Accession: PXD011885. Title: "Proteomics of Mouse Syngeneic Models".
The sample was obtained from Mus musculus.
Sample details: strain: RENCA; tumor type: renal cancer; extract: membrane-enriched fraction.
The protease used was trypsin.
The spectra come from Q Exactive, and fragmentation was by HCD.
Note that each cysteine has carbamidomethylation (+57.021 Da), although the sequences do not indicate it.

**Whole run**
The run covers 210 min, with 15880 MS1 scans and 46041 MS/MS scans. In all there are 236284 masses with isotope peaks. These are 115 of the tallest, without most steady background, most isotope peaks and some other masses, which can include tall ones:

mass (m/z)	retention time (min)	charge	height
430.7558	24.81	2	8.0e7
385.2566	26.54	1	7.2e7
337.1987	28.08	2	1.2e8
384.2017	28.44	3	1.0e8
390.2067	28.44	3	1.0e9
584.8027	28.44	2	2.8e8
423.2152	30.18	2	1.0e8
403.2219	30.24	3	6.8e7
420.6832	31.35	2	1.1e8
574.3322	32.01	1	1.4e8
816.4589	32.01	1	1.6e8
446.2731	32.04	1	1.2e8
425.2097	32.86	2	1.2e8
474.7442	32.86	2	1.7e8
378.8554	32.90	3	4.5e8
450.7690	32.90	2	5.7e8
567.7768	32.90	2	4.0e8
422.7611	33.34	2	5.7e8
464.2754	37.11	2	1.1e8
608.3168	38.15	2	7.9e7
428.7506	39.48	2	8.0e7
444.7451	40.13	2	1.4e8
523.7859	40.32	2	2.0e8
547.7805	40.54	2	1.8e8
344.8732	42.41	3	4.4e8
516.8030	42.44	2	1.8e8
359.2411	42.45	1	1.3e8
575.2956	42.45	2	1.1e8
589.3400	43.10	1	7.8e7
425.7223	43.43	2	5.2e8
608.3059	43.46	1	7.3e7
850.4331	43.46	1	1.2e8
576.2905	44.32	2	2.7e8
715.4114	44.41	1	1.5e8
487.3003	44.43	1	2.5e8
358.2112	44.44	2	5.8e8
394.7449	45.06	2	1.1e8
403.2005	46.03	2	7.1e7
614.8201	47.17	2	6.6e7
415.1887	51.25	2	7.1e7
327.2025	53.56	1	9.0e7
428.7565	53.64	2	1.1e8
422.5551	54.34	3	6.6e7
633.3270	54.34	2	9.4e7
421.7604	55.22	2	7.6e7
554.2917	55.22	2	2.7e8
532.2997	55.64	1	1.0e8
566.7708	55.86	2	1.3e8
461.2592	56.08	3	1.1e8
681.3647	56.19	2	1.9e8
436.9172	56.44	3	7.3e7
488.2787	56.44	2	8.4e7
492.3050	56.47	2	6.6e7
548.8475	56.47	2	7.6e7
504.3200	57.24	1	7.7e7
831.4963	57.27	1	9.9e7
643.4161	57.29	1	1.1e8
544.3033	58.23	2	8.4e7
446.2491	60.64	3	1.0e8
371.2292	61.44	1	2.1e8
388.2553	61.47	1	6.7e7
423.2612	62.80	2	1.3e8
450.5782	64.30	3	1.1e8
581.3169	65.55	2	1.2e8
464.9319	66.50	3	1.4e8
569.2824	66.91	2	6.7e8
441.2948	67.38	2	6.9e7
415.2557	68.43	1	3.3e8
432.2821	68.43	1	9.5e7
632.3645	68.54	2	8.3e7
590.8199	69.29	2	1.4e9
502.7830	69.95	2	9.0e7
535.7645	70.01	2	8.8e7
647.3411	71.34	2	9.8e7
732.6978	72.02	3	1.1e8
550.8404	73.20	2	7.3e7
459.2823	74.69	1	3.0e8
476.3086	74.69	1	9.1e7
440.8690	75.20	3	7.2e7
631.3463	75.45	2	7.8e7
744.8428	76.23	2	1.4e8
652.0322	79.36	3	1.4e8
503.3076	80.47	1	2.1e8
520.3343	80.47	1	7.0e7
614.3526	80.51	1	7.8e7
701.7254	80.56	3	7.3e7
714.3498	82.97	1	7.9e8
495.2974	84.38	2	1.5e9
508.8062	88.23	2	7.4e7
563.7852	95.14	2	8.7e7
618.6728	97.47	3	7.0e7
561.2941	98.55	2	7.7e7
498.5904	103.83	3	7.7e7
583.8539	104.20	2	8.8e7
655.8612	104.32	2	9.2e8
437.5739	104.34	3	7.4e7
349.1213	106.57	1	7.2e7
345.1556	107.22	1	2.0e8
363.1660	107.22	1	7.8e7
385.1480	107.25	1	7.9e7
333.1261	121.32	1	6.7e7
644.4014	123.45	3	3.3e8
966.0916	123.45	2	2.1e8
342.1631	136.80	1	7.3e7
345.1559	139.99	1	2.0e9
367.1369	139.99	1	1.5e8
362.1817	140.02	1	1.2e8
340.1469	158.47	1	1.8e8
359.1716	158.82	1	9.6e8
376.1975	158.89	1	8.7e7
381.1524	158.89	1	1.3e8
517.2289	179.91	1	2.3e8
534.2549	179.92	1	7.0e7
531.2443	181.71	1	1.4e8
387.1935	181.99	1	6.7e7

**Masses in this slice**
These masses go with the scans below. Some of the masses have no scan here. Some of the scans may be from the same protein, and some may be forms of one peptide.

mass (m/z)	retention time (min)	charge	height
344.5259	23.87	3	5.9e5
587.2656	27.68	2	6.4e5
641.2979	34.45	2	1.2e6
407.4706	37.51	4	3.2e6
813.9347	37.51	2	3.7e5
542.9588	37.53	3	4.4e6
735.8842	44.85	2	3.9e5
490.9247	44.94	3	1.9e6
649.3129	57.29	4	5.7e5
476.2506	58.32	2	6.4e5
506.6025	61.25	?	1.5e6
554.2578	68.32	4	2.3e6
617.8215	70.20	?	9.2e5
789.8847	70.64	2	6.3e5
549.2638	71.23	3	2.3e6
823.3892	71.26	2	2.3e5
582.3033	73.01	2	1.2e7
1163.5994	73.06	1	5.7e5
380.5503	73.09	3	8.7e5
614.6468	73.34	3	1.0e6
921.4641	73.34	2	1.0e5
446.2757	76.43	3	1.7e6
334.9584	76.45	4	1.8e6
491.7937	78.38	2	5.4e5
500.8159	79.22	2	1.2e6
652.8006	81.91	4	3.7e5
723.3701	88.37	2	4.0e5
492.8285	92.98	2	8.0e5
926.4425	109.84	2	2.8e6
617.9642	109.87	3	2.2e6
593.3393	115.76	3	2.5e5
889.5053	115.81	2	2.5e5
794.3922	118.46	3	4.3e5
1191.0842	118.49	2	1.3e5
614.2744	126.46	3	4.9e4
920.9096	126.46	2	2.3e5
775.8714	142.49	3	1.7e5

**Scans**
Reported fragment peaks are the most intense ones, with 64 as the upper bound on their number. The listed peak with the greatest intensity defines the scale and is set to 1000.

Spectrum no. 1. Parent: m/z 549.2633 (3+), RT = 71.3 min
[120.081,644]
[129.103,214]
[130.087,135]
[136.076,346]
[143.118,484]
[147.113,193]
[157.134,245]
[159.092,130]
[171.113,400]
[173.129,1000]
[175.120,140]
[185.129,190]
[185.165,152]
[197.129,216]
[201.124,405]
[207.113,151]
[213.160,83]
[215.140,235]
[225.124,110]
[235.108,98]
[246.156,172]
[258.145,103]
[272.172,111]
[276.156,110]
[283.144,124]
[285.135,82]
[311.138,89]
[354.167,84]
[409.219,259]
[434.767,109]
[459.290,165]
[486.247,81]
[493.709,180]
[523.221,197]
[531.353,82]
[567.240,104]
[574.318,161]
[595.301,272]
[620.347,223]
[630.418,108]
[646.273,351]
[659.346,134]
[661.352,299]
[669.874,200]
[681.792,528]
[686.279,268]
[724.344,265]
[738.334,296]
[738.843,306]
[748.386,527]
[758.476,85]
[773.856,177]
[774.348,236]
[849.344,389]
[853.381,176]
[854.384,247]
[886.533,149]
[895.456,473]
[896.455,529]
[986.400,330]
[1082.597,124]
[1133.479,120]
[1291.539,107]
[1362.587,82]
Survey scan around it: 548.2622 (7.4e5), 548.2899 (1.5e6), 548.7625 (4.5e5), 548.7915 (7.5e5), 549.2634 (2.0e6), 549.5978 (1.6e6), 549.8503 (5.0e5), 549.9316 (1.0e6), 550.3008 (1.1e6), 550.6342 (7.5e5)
Proposed sequence: VALAGTFHYYSCEK
Estimated confidence: confident, 99%
Peaks accounted for:
120.08: F immonium
681.79: y11^2
143.12: a2
171.11: b2
849.34: y6
646.27: y10^2
136.08: Y immonium
986.40: y7
738.33: y12^2
686.28: y5
129.10: y1-H2O
523.22: y4
147.11: y1
493.71: y7^2
773.86: y13^2
130.09: y1-NH3
1133.48: y8
276.16: y2
1291.54: y10
567.24: y8^2
258.15: y2-H2O
1362.59: y11

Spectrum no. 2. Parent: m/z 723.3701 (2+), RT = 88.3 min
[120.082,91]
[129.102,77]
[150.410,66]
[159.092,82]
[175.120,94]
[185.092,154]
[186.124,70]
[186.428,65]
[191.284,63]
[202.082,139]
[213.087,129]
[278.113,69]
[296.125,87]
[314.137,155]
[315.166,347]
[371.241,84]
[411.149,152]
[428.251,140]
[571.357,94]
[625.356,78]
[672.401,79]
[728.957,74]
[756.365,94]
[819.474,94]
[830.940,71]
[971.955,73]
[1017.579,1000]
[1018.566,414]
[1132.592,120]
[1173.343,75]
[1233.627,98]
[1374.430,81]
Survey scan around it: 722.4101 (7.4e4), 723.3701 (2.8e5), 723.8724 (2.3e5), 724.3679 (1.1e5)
Proposed sequence: DPTDPTFTSLPVR
Estimated confidence: confident, 99%
Peaks accounted for:
1017.58: y9
314.14: b3
185.09: a2
411.15: b4-H2O
213.09: b2
1132.59: y10
1233.63: y11
571.36: y5
819.47: y7
175.12: y1
120.08: F immonium
296.13: b3-H2O
371.24: y3
672.40: y6

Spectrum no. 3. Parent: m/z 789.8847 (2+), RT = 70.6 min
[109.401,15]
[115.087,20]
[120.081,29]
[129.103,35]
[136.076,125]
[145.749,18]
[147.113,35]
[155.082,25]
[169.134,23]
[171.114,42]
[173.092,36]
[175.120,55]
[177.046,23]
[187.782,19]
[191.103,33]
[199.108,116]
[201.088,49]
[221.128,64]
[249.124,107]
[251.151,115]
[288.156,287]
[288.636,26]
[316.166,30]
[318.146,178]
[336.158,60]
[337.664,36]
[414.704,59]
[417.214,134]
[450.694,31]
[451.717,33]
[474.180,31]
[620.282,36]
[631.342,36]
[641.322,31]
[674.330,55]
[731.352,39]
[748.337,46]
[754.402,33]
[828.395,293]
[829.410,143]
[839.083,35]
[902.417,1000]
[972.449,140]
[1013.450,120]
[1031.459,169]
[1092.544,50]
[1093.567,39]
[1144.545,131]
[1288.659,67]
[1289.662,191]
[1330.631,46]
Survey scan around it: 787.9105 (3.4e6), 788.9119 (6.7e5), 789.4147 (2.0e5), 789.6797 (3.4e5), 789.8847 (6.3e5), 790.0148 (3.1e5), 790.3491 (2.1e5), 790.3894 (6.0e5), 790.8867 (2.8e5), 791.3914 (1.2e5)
Proposed sequence: TFSVLEPGGAGGCAQK
Estimated confidence: confident, 99%
Peaks accounted for:
902.42: y10
318.15: b3-H2O
1031.46: y11
417.21: b4-H2O
1144.55: y12
1013.45: y11-H2O
249.12: b2
221.13: a2
336.16: b3
748.34: y8
1330.63: y14
620.28: y6
147.11: y1
129.10: y1-H2O
451.72: y10^2
120.08: F immonium
155.08: PG internal

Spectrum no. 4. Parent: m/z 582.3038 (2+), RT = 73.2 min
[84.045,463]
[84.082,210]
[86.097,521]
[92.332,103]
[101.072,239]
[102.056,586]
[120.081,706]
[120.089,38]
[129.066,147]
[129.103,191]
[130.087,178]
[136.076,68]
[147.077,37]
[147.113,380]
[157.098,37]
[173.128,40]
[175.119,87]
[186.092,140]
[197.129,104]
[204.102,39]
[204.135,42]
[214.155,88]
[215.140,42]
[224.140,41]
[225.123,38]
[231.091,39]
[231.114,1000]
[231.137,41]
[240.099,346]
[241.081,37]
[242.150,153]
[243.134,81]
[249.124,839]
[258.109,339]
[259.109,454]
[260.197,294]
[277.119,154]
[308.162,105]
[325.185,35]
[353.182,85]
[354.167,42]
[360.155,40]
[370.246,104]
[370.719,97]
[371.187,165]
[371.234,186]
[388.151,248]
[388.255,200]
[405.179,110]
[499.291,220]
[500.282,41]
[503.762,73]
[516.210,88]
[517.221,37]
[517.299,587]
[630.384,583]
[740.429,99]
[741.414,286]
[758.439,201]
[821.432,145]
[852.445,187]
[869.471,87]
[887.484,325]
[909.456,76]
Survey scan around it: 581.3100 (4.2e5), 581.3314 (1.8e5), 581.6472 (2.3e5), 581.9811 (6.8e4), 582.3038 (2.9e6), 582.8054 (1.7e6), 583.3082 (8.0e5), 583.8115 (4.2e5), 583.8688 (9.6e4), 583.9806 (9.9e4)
Proposed sequence: EFEQIEQLK
Estimated confidence: confident, 99%
Peaks accounted for:
249.12: a2
120.08: F immonium
517.30: y4
102.06: a1
630.38: y5
86.10: L/I immonium
84.05: E-H2O immonium
259.11: b2-H2O
147.11: y1
240.10: EQ-H2O internal
258.11: EQ internal
887.48: y7
260.20: y2
741.41: y6-NH3
388.15: b3-H2O
101.07: Q immonium
499.29: y4-H2O
84.08: K-NH3 immonium
758.44: y6
388.26: y3
129.10: y1-H2O
371.23: y3-NH3
130.09: y1-NH3
277.12: b2
242.15: QI internal
405.18: FEQ internal
370.25: y3-H2O
740.43: y6-H2O
370.72: y6-H2O^2
214.16: QI-CO internal
516.21: b4-H2O
869.47: y7-H2O
243.13: IE internal
215.14: IE-CO internal
225.12: IE-H2O internal

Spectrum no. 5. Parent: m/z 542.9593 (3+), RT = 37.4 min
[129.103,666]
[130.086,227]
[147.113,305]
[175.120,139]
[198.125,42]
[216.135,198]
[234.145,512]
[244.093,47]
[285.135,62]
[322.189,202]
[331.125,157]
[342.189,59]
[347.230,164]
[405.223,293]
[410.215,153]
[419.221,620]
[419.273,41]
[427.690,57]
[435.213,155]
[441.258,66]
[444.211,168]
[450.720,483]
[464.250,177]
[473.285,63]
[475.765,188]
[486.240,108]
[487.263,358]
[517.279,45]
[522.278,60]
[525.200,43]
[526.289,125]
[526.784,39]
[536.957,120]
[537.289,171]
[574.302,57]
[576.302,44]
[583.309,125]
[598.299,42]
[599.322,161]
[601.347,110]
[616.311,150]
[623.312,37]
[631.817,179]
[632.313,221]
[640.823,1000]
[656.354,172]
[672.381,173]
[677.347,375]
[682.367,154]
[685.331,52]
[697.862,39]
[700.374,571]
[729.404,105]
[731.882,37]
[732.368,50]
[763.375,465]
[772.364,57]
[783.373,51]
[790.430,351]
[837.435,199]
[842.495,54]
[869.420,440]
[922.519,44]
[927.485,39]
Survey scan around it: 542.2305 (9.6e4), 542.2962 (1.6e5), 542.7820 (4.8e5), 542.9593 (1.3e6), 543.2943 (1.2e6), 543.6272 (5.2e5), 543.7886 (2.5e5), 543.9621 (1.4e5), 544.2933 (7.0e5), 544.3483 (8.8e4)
Proposed sequence: RGQVTGTHLTNDISK
Estimated confidence: confident, 99%
Peaks accounted for:
640.82: b12^2
129.10: y1-H2O
419.22: b8^2
700.37: b7
234.15: y2
677.35: y6
790.43: y7
147.11: y1
130.09: y1-NH3
632.31: b12-NH3^2
837.44: b8
216.14: y2-H2O
475.77: b9^2
631.82: b12-H2O^2
464.25: y8^2
672.38: a7
537.29: precursor-H2O^3+i
444.21: LTND internal
347.23: y3
599.32: b6
331.13: TND internal
682.37: b7-H2O
410.22: b8-H2O^2
583.31: b11^2
526.29: b10^2
536.96: precursor-H2O^3
441.26: b4
342.19: b3
574.30: b11-H2O^2
732.37: b14-NH3^2
517.28: b10-H2O^2
576.30: y5
927.49: y8
731.88: b14-H2O^2

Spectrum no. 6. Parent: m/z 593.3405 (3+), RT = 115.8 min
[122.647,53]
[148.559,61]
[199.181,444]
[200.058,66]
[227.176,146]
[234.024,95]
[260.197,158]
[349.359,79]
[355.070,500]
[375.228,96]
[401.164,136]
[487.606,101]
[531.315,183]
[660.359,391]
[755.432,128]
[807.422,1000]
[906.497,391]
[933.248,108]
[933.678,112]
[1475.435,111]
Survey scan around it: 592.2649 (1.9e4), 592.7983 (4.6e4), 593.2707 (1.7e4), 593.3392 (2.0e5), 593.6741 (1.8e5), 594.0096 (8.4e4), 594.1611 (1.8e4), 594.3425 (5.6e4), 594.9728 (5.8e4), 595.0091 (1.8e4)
Proposed sequence: LILTSSASVVFEGVDIK
Estimated confidence: probable, 90%
Peaks accounted for:
807.42: y7
199.18: a2
660.36: y6
906.50: y8
531.32: y5
260.20: y2
227.18: b2
755.43: b8-H2O
375.23: y3

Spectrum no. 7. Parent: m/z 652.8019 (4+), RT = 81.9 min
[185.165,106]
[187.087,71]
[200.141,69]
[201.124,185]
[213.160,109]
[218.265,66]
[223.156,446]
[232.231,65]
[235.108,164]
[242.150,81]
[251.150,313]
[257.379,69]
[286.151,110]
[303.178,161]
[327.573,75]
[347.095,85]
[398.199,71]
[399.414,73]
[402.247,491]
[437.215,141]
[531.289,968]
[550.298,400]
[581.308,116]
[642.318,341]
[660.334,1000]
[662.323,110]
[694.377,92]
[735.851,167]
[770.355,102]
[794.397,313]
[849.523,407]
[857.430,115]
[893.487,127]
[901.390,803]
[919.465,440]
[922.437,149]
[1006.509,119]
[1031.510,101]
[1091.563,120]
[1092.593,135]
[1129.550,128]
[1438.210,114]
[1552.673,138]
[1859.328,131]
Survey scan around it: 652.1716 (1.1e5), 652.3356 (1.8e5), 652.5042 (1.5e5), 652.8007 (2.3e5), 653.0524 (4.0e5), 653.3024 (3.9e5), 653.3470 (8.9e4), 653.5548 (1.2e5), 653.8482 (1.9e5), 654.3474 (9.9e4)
Proposed sequence: HIGELYSNSQHGFSEDFEEVQR
Estimated confidence: probable, 90%
Peaks accounted for:
660.33: y5
531.29: y4
901.39: b16^2
402.25: y3
223.16: a2
550.30: b5
642.32: y5-H2O
251.15: b2
735.85: b13^2
235.11: FS internal
303.18: y2
922.44: y7
437.22: b4
286.15: y2-NH3
770.36: b14-H2O^2

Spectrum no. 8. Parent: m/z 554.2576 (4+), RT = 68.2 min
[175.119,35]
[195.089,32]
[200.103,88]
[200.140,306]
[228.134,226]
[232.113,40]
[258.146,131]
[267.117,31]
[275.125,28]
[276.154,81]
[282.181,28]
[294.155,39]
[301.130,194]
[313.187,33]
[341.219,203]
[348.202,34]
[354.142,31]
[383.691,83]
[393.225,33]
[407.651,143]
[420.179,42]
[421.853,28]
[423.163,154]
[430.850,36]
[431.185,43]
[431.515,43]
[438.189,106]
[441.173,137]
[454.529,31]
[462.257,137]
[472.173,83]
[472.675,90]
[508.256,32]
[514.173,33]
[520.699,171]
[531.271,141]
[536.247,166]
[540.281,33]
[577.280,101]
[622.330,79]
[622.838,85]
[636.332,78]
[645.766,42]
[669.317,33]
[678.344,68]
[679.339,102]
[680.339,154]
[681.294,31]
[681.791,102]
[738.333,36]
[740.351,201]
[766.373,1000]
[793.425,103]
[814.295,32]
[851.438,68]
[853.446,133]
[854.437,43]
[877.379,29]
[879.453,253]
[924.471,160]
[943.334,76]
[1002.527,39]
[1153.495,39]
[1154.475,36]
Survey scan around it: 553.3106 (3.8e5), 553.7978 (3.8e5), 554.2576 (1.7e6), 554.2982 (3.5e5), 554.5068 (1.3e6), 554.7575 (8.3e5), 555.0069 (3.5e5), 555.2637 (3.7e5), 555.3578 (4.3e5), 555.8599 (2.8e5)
Proposed sequence: YHHCTDEPLHAIYDSVEK
Estimated confidence: confident, 99%
Peaks accounted for:
740.35: y6
301.13: b2
520.70: b8^2
924.47: y8
407.65: b6^2
531.27: y9^2
462.26: y4
853.45: y7
258.15: y2-H2O
438.19: b3
577.28: y5
472.68: b7^2+i
472.17: b7^2
276.15: y2
636.33: y11^2
943.33: b7
431.52: b10^3+2i
431.19: b10^3+i
645.77: b10^2
420.18: b3-H2O
1153.50: b9
430.85: b10^3
348.20: PLH internal
514.17: HCTD internal
814.30: b6
681.29: b11^2
454.53: b11^3
Likely co-fragmented peptide: NLLPETTYR (2+, m/z 553.80): y1 175.12, b2 228.13, b3 341.22, y4 540.28, y5 669.32, y6 766.37

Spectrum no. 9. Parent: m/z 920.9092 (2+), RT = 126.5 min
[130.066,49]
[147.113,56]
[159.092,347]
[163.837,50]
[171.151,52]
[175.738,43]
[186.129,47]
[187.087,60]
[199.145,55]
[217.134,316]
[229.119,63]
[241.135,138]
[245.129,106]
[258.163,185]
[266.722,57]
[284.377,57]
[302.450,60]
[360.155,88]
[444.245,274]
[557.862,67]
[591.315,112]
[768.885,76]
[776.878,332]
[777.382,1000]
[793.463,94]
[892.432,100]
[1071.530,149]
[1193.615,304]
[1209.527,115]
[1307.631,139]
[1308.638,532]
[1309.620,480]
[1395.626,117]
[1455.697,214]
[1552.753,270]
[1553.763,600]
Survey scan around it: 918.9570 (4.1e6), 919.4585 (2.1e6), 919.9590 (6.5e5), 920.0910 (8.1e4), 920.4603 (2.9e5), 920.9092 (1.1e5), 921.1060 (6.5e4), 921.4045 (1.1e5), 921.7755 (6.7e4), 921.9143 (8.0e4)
Proposed sequence: GMWASVDAMWDFPAEK
Estimated confidence: probable, 90%
Peaks accounted for:
159.09: W immonium
444.25: y4
1395.63: y12
1209.53: y10
591.32: y5
147.11: y1

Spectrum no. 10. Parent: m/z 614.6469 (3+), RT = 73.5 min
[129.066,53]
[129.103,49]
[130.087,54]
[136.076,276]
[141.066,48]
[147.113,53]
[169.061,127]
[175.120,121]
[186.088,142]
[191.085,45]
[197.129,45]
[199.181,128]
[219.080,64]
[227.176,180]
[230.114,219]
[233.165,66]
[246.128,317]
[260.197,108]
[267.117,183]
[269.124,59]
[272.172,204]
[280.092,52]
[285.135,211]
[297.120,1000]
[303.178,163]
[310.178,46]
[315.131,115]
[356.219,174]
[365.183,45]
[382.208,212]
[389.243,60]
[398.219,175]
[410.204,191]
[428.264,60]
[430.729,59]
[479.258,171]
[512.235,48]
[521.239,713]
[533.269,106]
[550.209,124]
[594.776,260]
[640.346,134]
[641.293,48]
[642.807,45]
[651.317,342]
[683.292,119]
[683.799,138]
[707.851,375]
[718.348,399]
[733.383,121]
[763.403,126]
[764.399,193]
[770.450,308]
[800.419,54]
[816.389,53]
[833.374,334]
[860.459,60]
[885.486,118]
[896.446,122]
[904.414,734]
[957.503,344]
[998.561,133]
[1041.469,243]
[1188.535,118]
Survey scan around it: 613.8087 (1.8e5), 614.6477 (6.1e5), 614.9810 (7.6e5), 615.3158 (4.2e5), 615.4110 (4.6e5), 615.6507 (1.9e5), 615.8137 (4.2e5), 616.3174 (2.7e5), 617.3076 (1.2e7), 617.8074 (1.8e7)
Proposed sequence: EGQLILFHADGQTEQR
Estimated confidence: confident, 99%
Peaks accounted for:
297.12: b3-H2O
904.41: y8
521.24: y9^2
718.35: y6
707.85: y12^2
651.32: y11^2
833.37: y7
594.78: y10^2
1041.47: y9
230.11: QT internal
285.14: FH internal
764.40: y13^2
410.20: b4-H2O
227.18: LI internal
398.22: LFH internal
303.18: y2
186.09: GQ internal
199.18: LI-CO internal
169.06: b2-H2O
175.12: y1
1188.54: y10
315.13: b3
533.27: y4
512.24: y9-H2O^2
642.81: y11-NH3^2

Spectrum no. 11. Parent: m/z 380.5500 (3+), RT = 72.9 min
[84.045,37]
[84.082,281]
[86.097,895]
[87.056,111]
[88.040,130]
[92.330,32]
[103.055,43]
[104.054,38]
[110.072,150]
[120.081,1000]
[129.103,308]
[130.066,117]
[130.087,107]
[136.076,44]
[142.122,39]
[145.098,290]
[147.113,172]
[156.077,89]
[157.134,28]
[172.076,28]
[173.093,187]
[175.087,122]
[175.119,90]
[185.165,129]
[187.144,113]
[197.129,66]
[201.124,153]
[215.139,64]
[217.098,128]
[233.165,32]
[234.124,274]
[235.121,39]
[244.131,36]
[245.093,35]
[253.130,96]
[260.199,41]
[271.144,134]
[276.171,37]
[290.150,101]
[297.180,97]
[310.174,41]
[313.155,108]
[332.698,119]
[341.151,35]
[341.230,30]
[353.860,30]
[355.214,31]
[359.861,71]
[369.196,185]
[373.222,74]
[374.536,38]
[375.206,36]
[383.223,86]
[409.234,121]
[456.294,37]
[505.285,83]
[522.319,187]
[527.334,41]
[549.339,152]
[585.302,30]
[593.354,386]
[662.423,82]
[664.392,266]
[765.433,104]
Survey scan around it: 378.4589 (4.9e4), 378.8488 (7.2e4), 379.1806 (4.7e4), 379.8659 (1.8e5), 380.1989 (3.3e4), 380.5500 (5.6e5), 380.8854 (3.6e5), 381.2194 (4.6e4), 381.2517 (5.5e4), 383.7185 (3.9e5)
Proposed sequence: NFLTAAIRPH
Estimated confidence: confident, 99%
Peaks accounted for:
120.08: F immonium
86.10: L/I immonium
593.35: y5
145.10: TA-CO internal
234.12: a2
664.39: y6
173.09: TA internal
522.32: y4
110.07: H immonium
409.23: y3
332.70: y6^2
187.14: LT-CO internal
87.06: a1
765.43: y7
297.18: y5^2
253.13: y2
156.08: y1
383.22: y7^2
505.29: y4-NH3
197.13: LT-H2O internal
215.14: LT internal
235.12: y2-H2O
244.13: TAA internal
375.21: b3
245.09: b2-NH3
341.23: AIR internal

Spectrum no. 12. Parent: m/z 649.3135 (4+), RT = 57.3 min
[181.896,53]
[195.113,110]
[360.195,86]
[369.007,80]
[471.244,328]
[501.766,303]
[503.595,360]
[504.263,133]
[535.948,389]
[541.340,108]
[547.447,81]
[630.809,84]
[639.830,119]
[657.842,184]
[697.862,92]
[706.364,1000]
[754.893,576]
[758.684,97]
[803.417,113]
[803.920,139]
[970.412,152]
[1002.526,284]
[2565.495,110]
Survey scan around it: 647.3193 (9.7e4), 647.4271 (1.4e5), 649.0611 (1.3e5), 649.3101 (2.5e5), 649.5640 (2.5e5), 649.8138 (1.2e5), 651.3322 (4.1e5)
Proposed sequence: SGSPEQESWPPPPTNPGASHHAAVR isolated at M+1
Estimated confidence: possible, 60%
Peaks accounted for:
706.36: y14^2
754.89: y15^2
535.95: y16^3
503.60: y15^3
471.24: y14^3
501.77: y10^2
1002.53: y10
657.84: y13^2
803.92: y16^2+i
803.42: y16^2
195.11: PP internal

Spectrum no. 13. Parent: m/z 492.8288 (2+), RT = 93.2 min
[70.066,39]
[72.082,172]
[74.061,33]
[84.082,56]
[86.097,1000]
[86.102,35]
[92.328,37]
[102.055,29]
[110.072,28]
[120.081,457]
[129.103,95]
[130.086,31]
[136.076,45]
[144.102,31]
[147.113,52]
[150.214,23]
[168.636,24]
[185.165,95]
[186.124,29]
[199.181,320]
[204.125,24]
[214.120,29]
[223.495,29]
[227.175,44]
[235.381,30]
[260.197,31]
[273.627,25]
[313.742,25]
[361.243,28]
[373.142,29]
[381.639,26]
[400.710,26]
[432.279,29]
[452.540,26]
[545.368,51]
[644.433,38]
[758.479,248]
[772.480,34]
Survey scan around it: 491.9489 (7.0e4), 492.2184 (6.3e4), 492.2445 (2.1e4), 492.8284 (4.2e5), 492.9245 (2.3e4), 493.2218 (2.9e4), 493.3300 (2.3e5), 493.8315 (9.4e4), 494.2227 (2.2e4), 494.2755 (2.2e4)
Proposed sequence: LLNVLATIK
Estimated confidence: confident, 99%
Peaks accounted for:
86.10: L/I immonium
199.18: a2
758.48: y7
72.08: V immonium
129.10: y1-H2O
84.08: K-NH3 immonium
147.11: y1
545.37: y5
227.18: b2
644.43: y6
74.06: T immonium
260.20: y2
130.09: y1-NH3
432.28: y4
214.12: NV internal
186.12: NV-CO internal
361.24: y3

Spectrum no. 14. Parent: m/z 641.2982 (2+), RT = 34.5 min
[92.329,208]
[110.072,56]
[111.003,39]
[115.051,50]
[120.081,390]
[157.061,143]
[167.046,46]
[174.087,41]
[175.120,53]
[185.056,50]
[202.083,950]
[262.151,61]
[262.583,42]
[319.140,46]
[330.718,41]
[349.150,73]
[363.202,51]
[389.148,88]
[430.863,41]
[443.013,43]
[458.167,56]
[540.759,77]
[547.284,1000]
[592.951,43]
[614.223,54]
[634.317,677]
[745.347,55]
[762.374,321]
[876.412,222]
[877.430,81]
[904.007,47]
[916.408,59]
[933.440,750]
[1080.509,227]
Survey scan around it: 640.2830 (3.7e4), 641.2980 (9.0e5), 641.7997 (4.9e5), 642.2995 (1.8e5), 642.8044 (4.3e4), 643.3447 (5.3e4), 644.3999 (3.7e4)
Proposed sequence: SNFGNQSPSTSR
Estimated confidence: confident, 99%
Peaks accounted for:
547.28: y5
202.08: b2
933.44: y9
634.32: y6
120.08: F immonium
762.37: y7
1080.51: y10
876.41: y8
389.15: b4-NH3
540.76: y10^2
349.15: b3
262.15: y2
916.41: y9-NH3
745.35: y7-NH3
175.12: y1
363.20: y3
185.06: b2-NH3
319.14: NFG internal
174.09: a2

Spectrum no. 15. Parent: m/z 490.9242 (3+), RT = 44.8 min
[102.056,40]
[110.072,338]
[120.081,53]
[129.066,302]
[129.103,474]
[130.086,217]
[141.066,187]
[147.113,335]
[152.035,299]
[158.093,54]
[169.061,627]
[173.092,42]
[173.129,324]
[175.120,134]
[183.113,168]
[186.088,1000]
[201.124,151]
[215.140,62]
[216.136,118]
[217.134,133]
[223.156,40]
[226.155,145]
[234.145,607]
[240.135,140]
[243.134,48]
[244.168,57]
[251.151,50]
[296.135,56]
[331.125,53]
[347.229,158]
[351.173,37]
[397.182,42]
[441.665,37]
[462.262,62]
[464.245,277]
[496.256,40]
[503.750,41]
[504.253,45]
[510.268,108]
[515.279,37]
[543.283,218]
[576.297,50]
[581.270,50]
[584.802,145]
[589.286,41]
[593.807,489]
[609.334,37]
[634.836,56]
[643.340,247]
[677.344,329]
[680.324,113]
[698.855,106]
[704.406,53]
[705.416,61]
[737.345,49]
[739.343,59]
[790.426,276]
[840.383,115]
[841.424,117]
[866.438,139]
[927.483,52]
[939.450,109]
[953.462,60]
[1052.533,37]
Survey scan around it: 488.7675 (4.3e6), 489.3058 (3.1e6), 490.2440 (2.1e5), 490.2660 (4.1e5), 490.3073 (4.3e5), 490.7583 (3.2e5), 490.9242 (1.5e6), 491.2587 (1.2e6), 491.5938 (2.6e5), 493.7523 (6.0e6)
Against scan 5, this peptide measures about 156.11 Da lighter. Shared peaks include scan 5's y1, y2, y3, y5, y6, y7, y8 and y8^2. Shifted by that mass: scan 5's b3 to 186.09 (b2 here).
Proposed sequence: GQVTGTHLTNDISK
Estimated confidence: confident, 99%
Peaks accounted for:
186.09: b2
169.06: b2-NH3
234.15: y2
593.81: y11^2
129.10: y1-H2O
110.07: H immonium
147.11: y1
677.34: y6
173.13: VT-CO internal
464.25: y8^2
790.43: y7
643.34: y12^2
543.28: y10^2
130.09: y1-NH3
183.11: VT-H2O internal
347.23: y3
201.12: VT internal
584.80: y11-H2O^2
216.14: y2-H2O
698.86: y13-NH3^2
215.14: LT internal
462.26: y4
296.14: GTH internal
634.84: y12-NH3^2
158.09: a2
331.13: TND internal
927.48: y8
251.15: HL internal
576.30: y5
397.18: TGTH internal
496.26: b10-H2O^2
223.16: HL-CO internal

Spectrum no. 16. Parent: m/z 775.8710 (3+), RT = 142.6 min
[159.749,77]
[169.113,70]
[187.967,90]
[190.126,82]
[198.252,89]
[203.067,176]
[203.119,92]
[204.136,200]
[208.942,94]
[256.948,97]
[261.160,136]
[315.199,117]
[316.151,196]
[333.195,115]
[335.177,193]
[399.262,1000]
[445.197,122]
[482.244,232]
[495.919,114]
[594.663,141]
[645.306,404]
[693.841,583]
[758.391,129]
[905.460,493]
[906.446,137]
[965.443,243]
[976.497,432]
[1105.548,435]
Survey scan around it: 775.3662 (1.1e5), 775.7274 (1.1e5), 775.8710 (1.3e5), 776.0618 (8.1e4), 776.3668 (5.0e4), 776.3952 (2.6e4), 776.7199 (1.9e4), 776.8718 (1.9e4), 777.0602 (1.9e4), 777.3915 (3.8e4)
Proposed sequence: unknown

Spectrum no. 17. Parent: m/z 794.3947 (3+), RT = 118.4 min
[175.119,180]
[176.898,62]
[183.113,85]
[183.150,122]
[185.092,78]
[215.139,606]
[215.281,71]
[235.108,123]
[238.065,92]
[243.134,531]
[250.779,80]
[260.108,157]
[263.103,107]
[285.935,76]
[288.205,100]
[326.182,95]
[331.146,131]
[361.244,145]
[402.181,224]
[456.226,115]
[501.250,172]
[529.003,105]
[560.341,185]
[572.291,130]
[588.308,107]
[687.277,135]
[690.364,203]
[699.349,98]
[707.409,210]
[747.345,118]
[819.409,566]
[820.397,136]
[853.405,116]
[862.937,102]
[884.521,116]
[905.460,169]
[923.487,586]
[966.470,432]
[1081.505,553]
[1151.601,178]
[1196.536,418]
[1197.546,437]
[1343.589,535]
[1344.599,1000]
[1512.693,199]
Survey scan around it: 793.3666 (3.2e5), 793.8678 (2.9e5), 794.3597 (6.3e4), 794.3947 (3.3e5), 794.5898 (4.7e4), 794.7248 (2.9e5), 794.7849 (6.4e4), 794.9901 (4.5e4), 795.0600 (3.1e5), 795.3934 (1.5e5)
Proposed sequence: AGMAAVASPISNCDLESFAQTLK
Estimated confidence: confident, 99%
Peaks accounted for:
923.49: y8
402.18: b5
707.41: y6
1512.69: y13
560.34: y5
1151.60: y10
501.25: b6
905.46: y8-H2O
260.11: b3
361.24: y3
687.28: PISNCD internal
331.15: b4
572.29: b7
853.41: y15-NH3^2
Likely co-fragmented peptide: IEFDDFEECLLR (2+, m/z 793.37): y1 175.12, b2 243.13, y2 288.21, y5 690.36, y6 819.41, y7 966.47, y8 1081.51, y10 1343.59

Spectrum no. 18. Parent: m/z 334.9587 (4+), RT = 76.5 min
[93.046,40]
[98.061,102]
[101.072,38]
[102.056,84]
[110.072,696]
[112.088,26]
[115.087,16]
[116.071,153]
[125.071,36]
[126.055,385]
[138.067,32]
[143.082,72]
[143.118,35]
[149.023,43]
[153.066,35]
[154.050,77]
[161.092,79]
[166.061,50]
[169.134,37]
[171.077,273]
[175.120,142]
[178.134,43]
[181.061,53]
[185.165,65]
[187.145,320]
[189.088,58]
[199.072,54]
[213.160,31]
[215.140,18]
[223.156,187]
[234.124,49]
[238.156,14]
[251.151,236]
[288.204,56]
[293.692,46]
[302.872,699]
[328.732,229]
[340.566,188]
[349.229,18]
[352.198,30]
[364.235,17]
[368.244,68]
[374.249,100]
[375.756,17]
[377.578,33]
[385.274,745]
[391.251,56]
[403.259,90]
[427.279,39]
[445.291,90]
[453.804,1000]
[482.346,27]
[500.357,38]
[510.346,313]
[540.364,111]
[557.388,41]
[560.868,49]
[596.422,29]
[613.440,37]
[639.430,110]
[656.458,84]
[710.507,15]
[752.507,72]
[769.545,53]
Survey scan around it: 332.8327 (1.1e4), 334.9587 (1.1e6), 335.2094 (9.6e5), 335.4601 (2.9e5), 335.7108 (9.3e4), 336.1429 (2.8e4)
Proposed sequence: ESTLHLVLRLR
Estimated confidence: confident, 99%
Peaks accounted for:
453.80: y7^2
385.27: y6^2
302.87: y7^3
110.07: H immonium
187.15: TL-CO internal
510.35: y8^2
251.15: LH internal
328.73: y5^2
340.57: y8^3
223.16: LH-CO internal
175.12: y1
540.36: y4-NH3
639.43: y5-NH3
374.25: y9^3
403.26: y10^3
445.29: y7-NH3^2
102.06: a1
656.46: y5
752.51: y6-NH3
185.17: LV-CO internal
189.09: a2
288.20: y2
199.07: b2-H2O
769.55: y6
560.87: y9^2
557.39: y4
427.28: y3-NH3
213.16: LV internal
352.20: TLH internal
482.35: LVLR internal
112.09: R-NH3 immonium
215.14: TL internal
364.24: LHL internal

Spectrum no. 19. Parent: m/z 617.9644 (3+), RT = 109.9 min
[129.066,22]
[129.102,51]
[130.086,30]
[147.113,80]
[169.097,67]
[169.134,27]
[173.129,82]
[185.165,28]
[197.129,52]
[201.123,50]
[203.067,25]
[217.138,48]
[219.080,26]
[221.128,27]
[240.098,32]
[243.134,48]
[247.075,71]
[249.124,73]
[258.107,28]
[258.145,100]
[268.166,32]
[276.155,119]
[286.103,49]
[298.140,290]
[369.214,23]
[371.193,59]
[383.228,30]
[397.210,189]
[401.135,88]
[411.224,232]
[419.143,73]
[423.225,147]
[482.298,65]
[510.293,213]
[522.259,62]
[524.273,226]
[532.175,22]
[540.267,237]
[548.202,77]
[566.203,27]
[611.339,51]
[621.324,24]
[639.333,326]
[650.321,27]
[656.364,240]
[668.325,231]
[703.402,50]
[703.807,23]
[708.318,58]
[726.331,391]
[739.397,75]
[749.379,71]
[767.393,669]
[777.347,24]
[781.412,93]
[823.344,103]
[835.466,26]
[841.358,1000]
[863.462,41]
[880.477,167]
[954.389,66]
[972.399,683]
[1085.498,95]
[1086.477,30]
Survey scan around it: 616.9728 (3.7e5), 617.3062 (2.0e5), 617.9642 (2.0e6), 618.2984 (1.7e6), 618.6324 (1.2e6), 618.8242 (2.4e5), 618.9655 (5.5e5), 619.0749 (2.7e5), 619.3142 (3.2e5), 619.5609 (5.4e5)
Proposed sequence: VPAELEQIMDSDTFEK
Estimated confidence: confident, 99%
Peaks accounted for:
841.36: y7
972.40: y8
767.39: b7
726.33: y6
639.33: b6
298.14: PAE internal
540.27: PAELE internal
411.22: PAEL internal
668.33: PAELEQ internal
524.27: y4
510.29: b5
397.21: b4
880.48: b8
423.23: y3
276.16: y2
823.34: y7-H2O
258.15: y2-H2O
147.11: y1
739.40: a7
419.14: DSDT internal
249.12: TF internal
247.08: MD internal
749.38: b7-H2O
169.10: PA internal
954.39: y8-H2O
482.30: a5
371.19: LEQ internal
708.32: y6-H2O
197.13: b2
611.34: a6
129.10: y1-H2O
243.13: EL internal
240.10: EQ-H2O internal
268.17: b3
130.09: y1-NH3
258.11: EQ internal
221.13: TF-CO internal
169.13: a2
219.08: MD-CO internal
203.07: DS internal
621.32: b6-H2O
369.21: a4

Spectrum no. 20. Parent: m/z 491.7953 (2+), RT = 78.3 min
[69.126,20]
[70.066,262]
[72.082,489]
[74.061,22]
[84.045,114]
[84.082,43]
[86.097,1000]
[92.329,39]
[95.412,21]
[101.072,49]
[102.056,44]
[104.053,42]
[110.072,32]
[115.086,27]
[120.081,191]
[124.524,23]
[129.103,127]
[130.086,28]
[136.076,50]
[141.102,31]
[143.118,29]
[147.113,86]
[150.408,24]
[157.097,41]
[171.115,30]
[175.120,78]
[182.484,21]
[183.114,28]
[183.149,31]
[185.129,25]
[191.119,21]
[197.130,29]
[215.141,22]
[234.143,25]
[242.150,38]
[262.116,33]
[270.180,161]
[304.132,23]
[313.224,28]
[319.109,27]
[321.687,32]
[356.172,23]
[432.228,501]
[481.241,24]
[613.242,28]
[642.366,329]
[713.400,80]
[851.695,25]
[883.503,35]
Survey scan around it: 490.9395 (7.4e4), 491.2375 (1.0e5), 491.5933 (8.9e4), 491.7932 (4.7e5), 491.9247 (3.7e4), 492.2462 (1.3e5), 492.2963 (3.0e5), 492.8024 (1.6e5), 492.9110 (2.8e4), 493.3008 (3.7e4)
Proposed sequence: VGLAPLPGMK
Estimated confidence: confident, 99%
Peaks accounted for:
86.10: L/I immonium
432.23: y4
72.08: V immonium
642.37: y6
70.07: P immonium
270.18: b3
129.10: a2
147.11: y1
713.40: y7
84.08: K-NH3 immonium
104.05: M immonium
157.10: b2
242.15: GLA internal
883.50: y9
321.69: y6^2
171.12: GL internal
143.12: GL-CO internal
130.09: y1-NH3
185.13: LA internal

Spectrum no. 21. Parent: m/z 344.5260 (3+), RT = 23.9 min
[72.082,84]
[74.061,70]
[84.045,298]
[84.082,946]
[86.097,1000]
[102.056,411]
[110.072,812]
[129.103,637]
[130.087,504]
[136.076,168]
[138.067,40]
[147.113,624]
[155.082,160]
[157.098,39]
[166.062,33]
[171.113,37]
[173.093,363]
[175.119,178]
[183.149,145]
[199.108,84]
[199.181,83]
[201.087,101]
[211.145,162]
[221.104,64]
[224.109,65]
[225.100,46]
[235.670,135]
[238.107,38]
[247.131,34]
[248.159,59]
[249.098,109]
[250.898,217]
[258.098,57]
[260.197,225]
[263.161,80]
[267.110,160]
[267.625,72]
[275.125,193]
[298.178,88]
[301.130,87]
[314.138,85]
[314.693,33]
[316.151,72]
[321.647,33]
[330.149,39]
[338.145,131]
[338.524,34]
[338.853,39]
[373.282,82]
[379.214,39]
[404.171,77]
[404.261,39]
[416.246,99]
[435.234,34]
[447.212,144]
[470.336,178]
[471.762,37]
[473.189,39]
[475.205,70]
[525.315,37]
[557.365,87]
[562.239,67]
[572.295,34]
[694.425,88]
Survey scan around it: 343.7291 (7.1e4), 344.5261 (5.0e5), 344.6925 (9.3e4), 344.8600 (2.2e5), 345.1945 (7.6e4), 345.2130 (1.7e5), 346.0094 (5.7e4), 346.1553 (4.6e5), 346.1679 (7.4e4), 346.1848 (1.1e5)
Proposed sequence: AEHHSPLLK
Estimated confidence: confident, 99%
Peaks accounted for:
86.10: L/I immonium
84.08: K-NH3 immonium
110.07: H immonium
129.10: y1-H2O
147.11: y1
130.09: y1-NH3
102.06: E immonium
173.09: a2
84.05: E-H2O immonium
260.20: y2
275.13: HH internal
470.34: y4
211.15: PL internal
267.11: EH internal
183.15: PL-CO internal
447.21: a4
235.67: y4^2
338.15: b3
249.10: EH-H2O internal
201.09: b2
416.25: y7^2
694.43: y6
298.18: SPL internal
557.37: y5
373.28: y3
404.17: EHH internal
475.21: b4
74.06: y1^2
562.24: b5
225.10: HS internal
330.15: b6^2
338.85: precursor-NH3^3
238.11: b4^2
471.76: y8-H2O^2
247.13: HH-CO internal
435.23: HSPL internal
338.52: precursor-H2O^3

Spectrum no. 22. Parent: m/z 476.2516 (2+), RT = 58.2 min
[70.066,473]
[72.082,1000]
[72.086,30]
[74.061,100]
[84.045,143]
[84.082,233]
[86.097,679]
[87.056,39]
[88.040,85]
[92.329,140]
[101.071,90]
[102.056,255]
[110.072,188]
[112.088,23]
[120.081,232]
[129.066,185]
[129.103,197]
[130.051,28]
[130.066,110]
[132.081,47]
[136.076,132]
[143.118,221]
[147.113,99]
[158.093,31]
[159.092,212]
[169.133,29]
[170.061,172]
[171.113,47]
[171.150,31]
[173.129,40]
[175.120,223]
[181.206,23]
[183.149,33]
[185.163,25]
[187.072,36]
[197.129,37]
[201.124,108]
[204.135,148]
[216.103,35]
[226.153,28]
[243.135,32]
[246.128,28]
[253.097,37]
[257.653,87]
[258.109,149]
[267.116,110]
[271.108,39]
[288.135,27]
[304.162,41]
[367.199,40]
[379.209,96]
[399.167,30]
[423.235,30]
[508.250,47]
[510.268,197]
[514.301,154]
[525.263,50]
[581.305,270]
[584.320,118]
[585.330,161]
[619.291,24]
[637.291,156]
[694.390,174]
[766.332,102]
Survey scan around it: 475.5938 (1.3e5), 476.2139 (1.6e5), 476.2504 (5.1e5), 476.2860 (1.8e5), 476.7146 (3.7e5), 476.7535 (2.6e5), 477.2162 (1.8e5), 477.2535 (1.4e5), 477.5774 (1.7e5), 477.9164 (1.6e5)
Proposed sequence: AGELASFTR
Estimated confidence: confident, 99%
Peaks accounted for:
86.10: L/I immonium
581.31: y5
102.06: E immonium
120.08: F immonium
175.12: y1
510.27: y4
129.07: b2
694.39: y6
258.11: b3
84.05: E-H2O immonium
74.06: T immonium
101.07: a2
158.09: y1-NH3
423.24: y3
112.09: R-NH3 immonium

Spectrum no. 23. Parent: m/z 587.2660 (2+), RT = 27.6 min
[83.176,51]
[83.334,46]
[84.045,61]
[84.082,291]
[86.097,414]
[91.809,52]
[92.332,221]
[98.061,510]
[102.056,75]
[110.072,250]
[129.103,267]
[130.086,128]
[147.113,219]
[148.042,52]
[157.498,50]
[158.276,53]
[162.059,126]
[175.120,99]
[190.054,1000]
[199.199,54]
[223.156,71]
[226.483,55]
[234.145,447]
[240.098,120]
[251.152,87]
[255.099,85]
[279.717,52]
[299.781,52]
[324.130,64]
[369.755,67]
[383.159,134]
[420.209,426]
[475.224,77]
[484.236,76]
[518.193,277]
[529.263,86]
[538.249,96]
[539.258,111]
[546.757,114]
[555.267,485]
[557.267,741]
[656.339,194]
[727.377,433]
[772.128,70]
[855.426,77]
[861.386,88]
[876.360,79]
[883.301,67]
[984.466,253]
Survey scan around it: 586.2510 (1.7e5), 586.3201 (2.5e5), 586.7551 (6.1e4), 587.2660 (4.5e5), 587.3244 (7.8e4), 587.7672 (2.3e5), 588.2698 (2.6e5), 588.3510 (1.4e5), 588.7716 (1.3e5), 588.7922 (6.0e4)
Proposed sequence: [Acetyl]-M[Oxidation]EQAVHGESK
Estimated confidence: confident, 99%
Peaks accounted for:
190.05: b1
557.27: y5
555.27: precursor-CH4SO^2
234.15: y2
727.38: y7
420.21: y4
84.08: K-NH3 immonium
518.19: b4
129.10: y1-H2O
984.47: y9
110.07: H immonium
147.11: y1
656.34: y6
383.16: b3-CH4SO
130.09: y1-NH3
162.06: a1
539.26: y5-H2O
255.10: b2-CH4SO
855.43: y8
102.06: E immonium
324.13: HGE internal
84.05: E-H2O immonium

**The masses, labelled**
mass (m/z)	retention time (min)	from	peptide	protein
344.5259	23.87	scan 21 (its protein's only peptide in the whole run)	AEHHSPLLK	Pex12 (rests on one peptide)
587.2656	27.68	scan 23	[Acetyl]-M[Oxidation]EQAVHGESK	Nsdhl
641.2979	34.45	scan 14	SNFGNQSPSTSR	Tor1aip1
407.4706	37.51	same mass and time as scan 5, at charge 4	RGQVTGTHLTNDISK	Nsdhl
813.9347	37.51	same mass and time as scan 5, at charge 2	RGQVTGTHLTNDISK	Nsdhl
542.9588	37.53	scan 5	RGQVTGTHLTNDISK	Nsdhl
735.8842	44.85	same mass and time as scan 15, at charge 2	GQVTGTHLTNDISK	Nsdhl
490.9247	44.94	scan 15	GQVTGTHLTNDISK	Nsdhl
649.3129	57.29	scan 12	SGSPEQESWPPPPTNPGASHHAAVR isolated at M+1 (uncertain)	Nagpa, if the peptide is right
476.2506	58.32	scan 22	AGELASFTR	Nagpa
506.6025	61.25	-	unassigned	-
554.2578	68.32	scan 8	YHHCTDEPLHAIYDSVEK	Asns
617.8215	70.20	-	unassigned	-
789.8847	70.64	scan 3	TFSVLEPGGAGGCAQK	Nagpa
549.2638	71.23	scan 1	VALAGTFHYYSCEK	Nsdhl
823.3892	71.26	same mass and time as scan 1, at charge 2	VALAGTFHYYSCEK	Nsdhl
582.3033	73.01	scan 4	EFEQIEQLK	Emb
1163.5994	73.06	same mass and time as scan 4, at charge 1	EFEQIEQLK	Emb
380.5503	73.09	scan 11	NFLTAAIRPH	Nsdhl
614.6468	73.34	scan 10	EGQLILFHADGQTEQR	Nagpa
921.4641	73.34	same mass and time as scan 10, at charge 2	EGQLILFHADGQTEQR	Nagpa
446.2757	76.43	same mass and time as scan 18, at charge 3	ESTLHLVLRLR	Rps27a (or a close relative)
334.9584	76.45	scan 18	ESTLHLVLRLR	Rps27a (or a close relative)
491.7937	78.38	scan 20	VGLAPLPGMK	Ptprg
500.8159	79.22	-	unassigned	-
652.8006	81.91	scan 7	HIGELYSNSQHGFSEDFEEVQR	Ptprg
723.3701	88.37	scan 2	DPTDPTFTSLPVR	Emb
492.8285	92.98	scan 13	LLNVLATIK	Fam20b
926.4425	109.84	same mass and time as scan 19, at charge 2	VPAELEQIMDSDTFEK	Zmpste24
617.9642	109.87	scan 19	VPAELEQIMDSDTFEK	Zmpste24
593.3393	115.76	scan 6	LILTSSASVVFEGVDIK	Nsdhl
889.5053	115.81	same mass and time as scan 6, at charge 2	LILTSSASVVFEGVDIK	Nsdhl
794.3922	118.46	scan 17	AGMAAVASPISNCDLESFAQTLK	Slc27a4
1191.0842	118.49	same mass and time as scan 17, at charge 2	AGMAAVASPISNCDLESFAQTLK	Slc27a4
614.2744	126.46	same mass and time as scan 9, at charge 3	GMWASVDAMWDFPAEK	Zmpste24
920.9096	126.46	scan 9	GMWASVDAMWDFPAEK	Zmpste24
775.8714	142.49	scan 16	unassigned	-

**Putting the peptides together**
- Scans 1, 5, 6, 11, 15 and 23: 6 peptides of Sterol-4-alpha-carboxylate 3-dehydrogenase, decarboxylating (Nsdhl, Q9R1J0). These scans cover residues 1-25, 129-145, 181-190 and 318-331 of its 362 residues.
- Scans 2 and 4: 2 peptides of Embigin (Emb, P21995). These scans cover residues 34-46 and 300-308 of its 330 residues.
- Scans 3, 10 and 22: 3 peptides of N-acetylglucosamine-1-phosphodiester alpha-N-acetylglucosaminidase (Nagpa, Q8BJ48). These scans cover residues 104-119, 249-264 and 440-448 of its 517 residues. Scan 12 may belong here too.
- Scans 7 and 20: 2 peptides of Receptor-type tyrosine-protein phosphatase gamma (Ptprg, Q05909). These scans cover residues 833-854 and 1189-1198 of its 1442 residues.
- Scans 9 and 19: 2 peptides of CAAX prenyl protease 1 homolog (Zmpste24, Q80W54). These scans cover residues 2-17 and 51-66 of its 475 residues.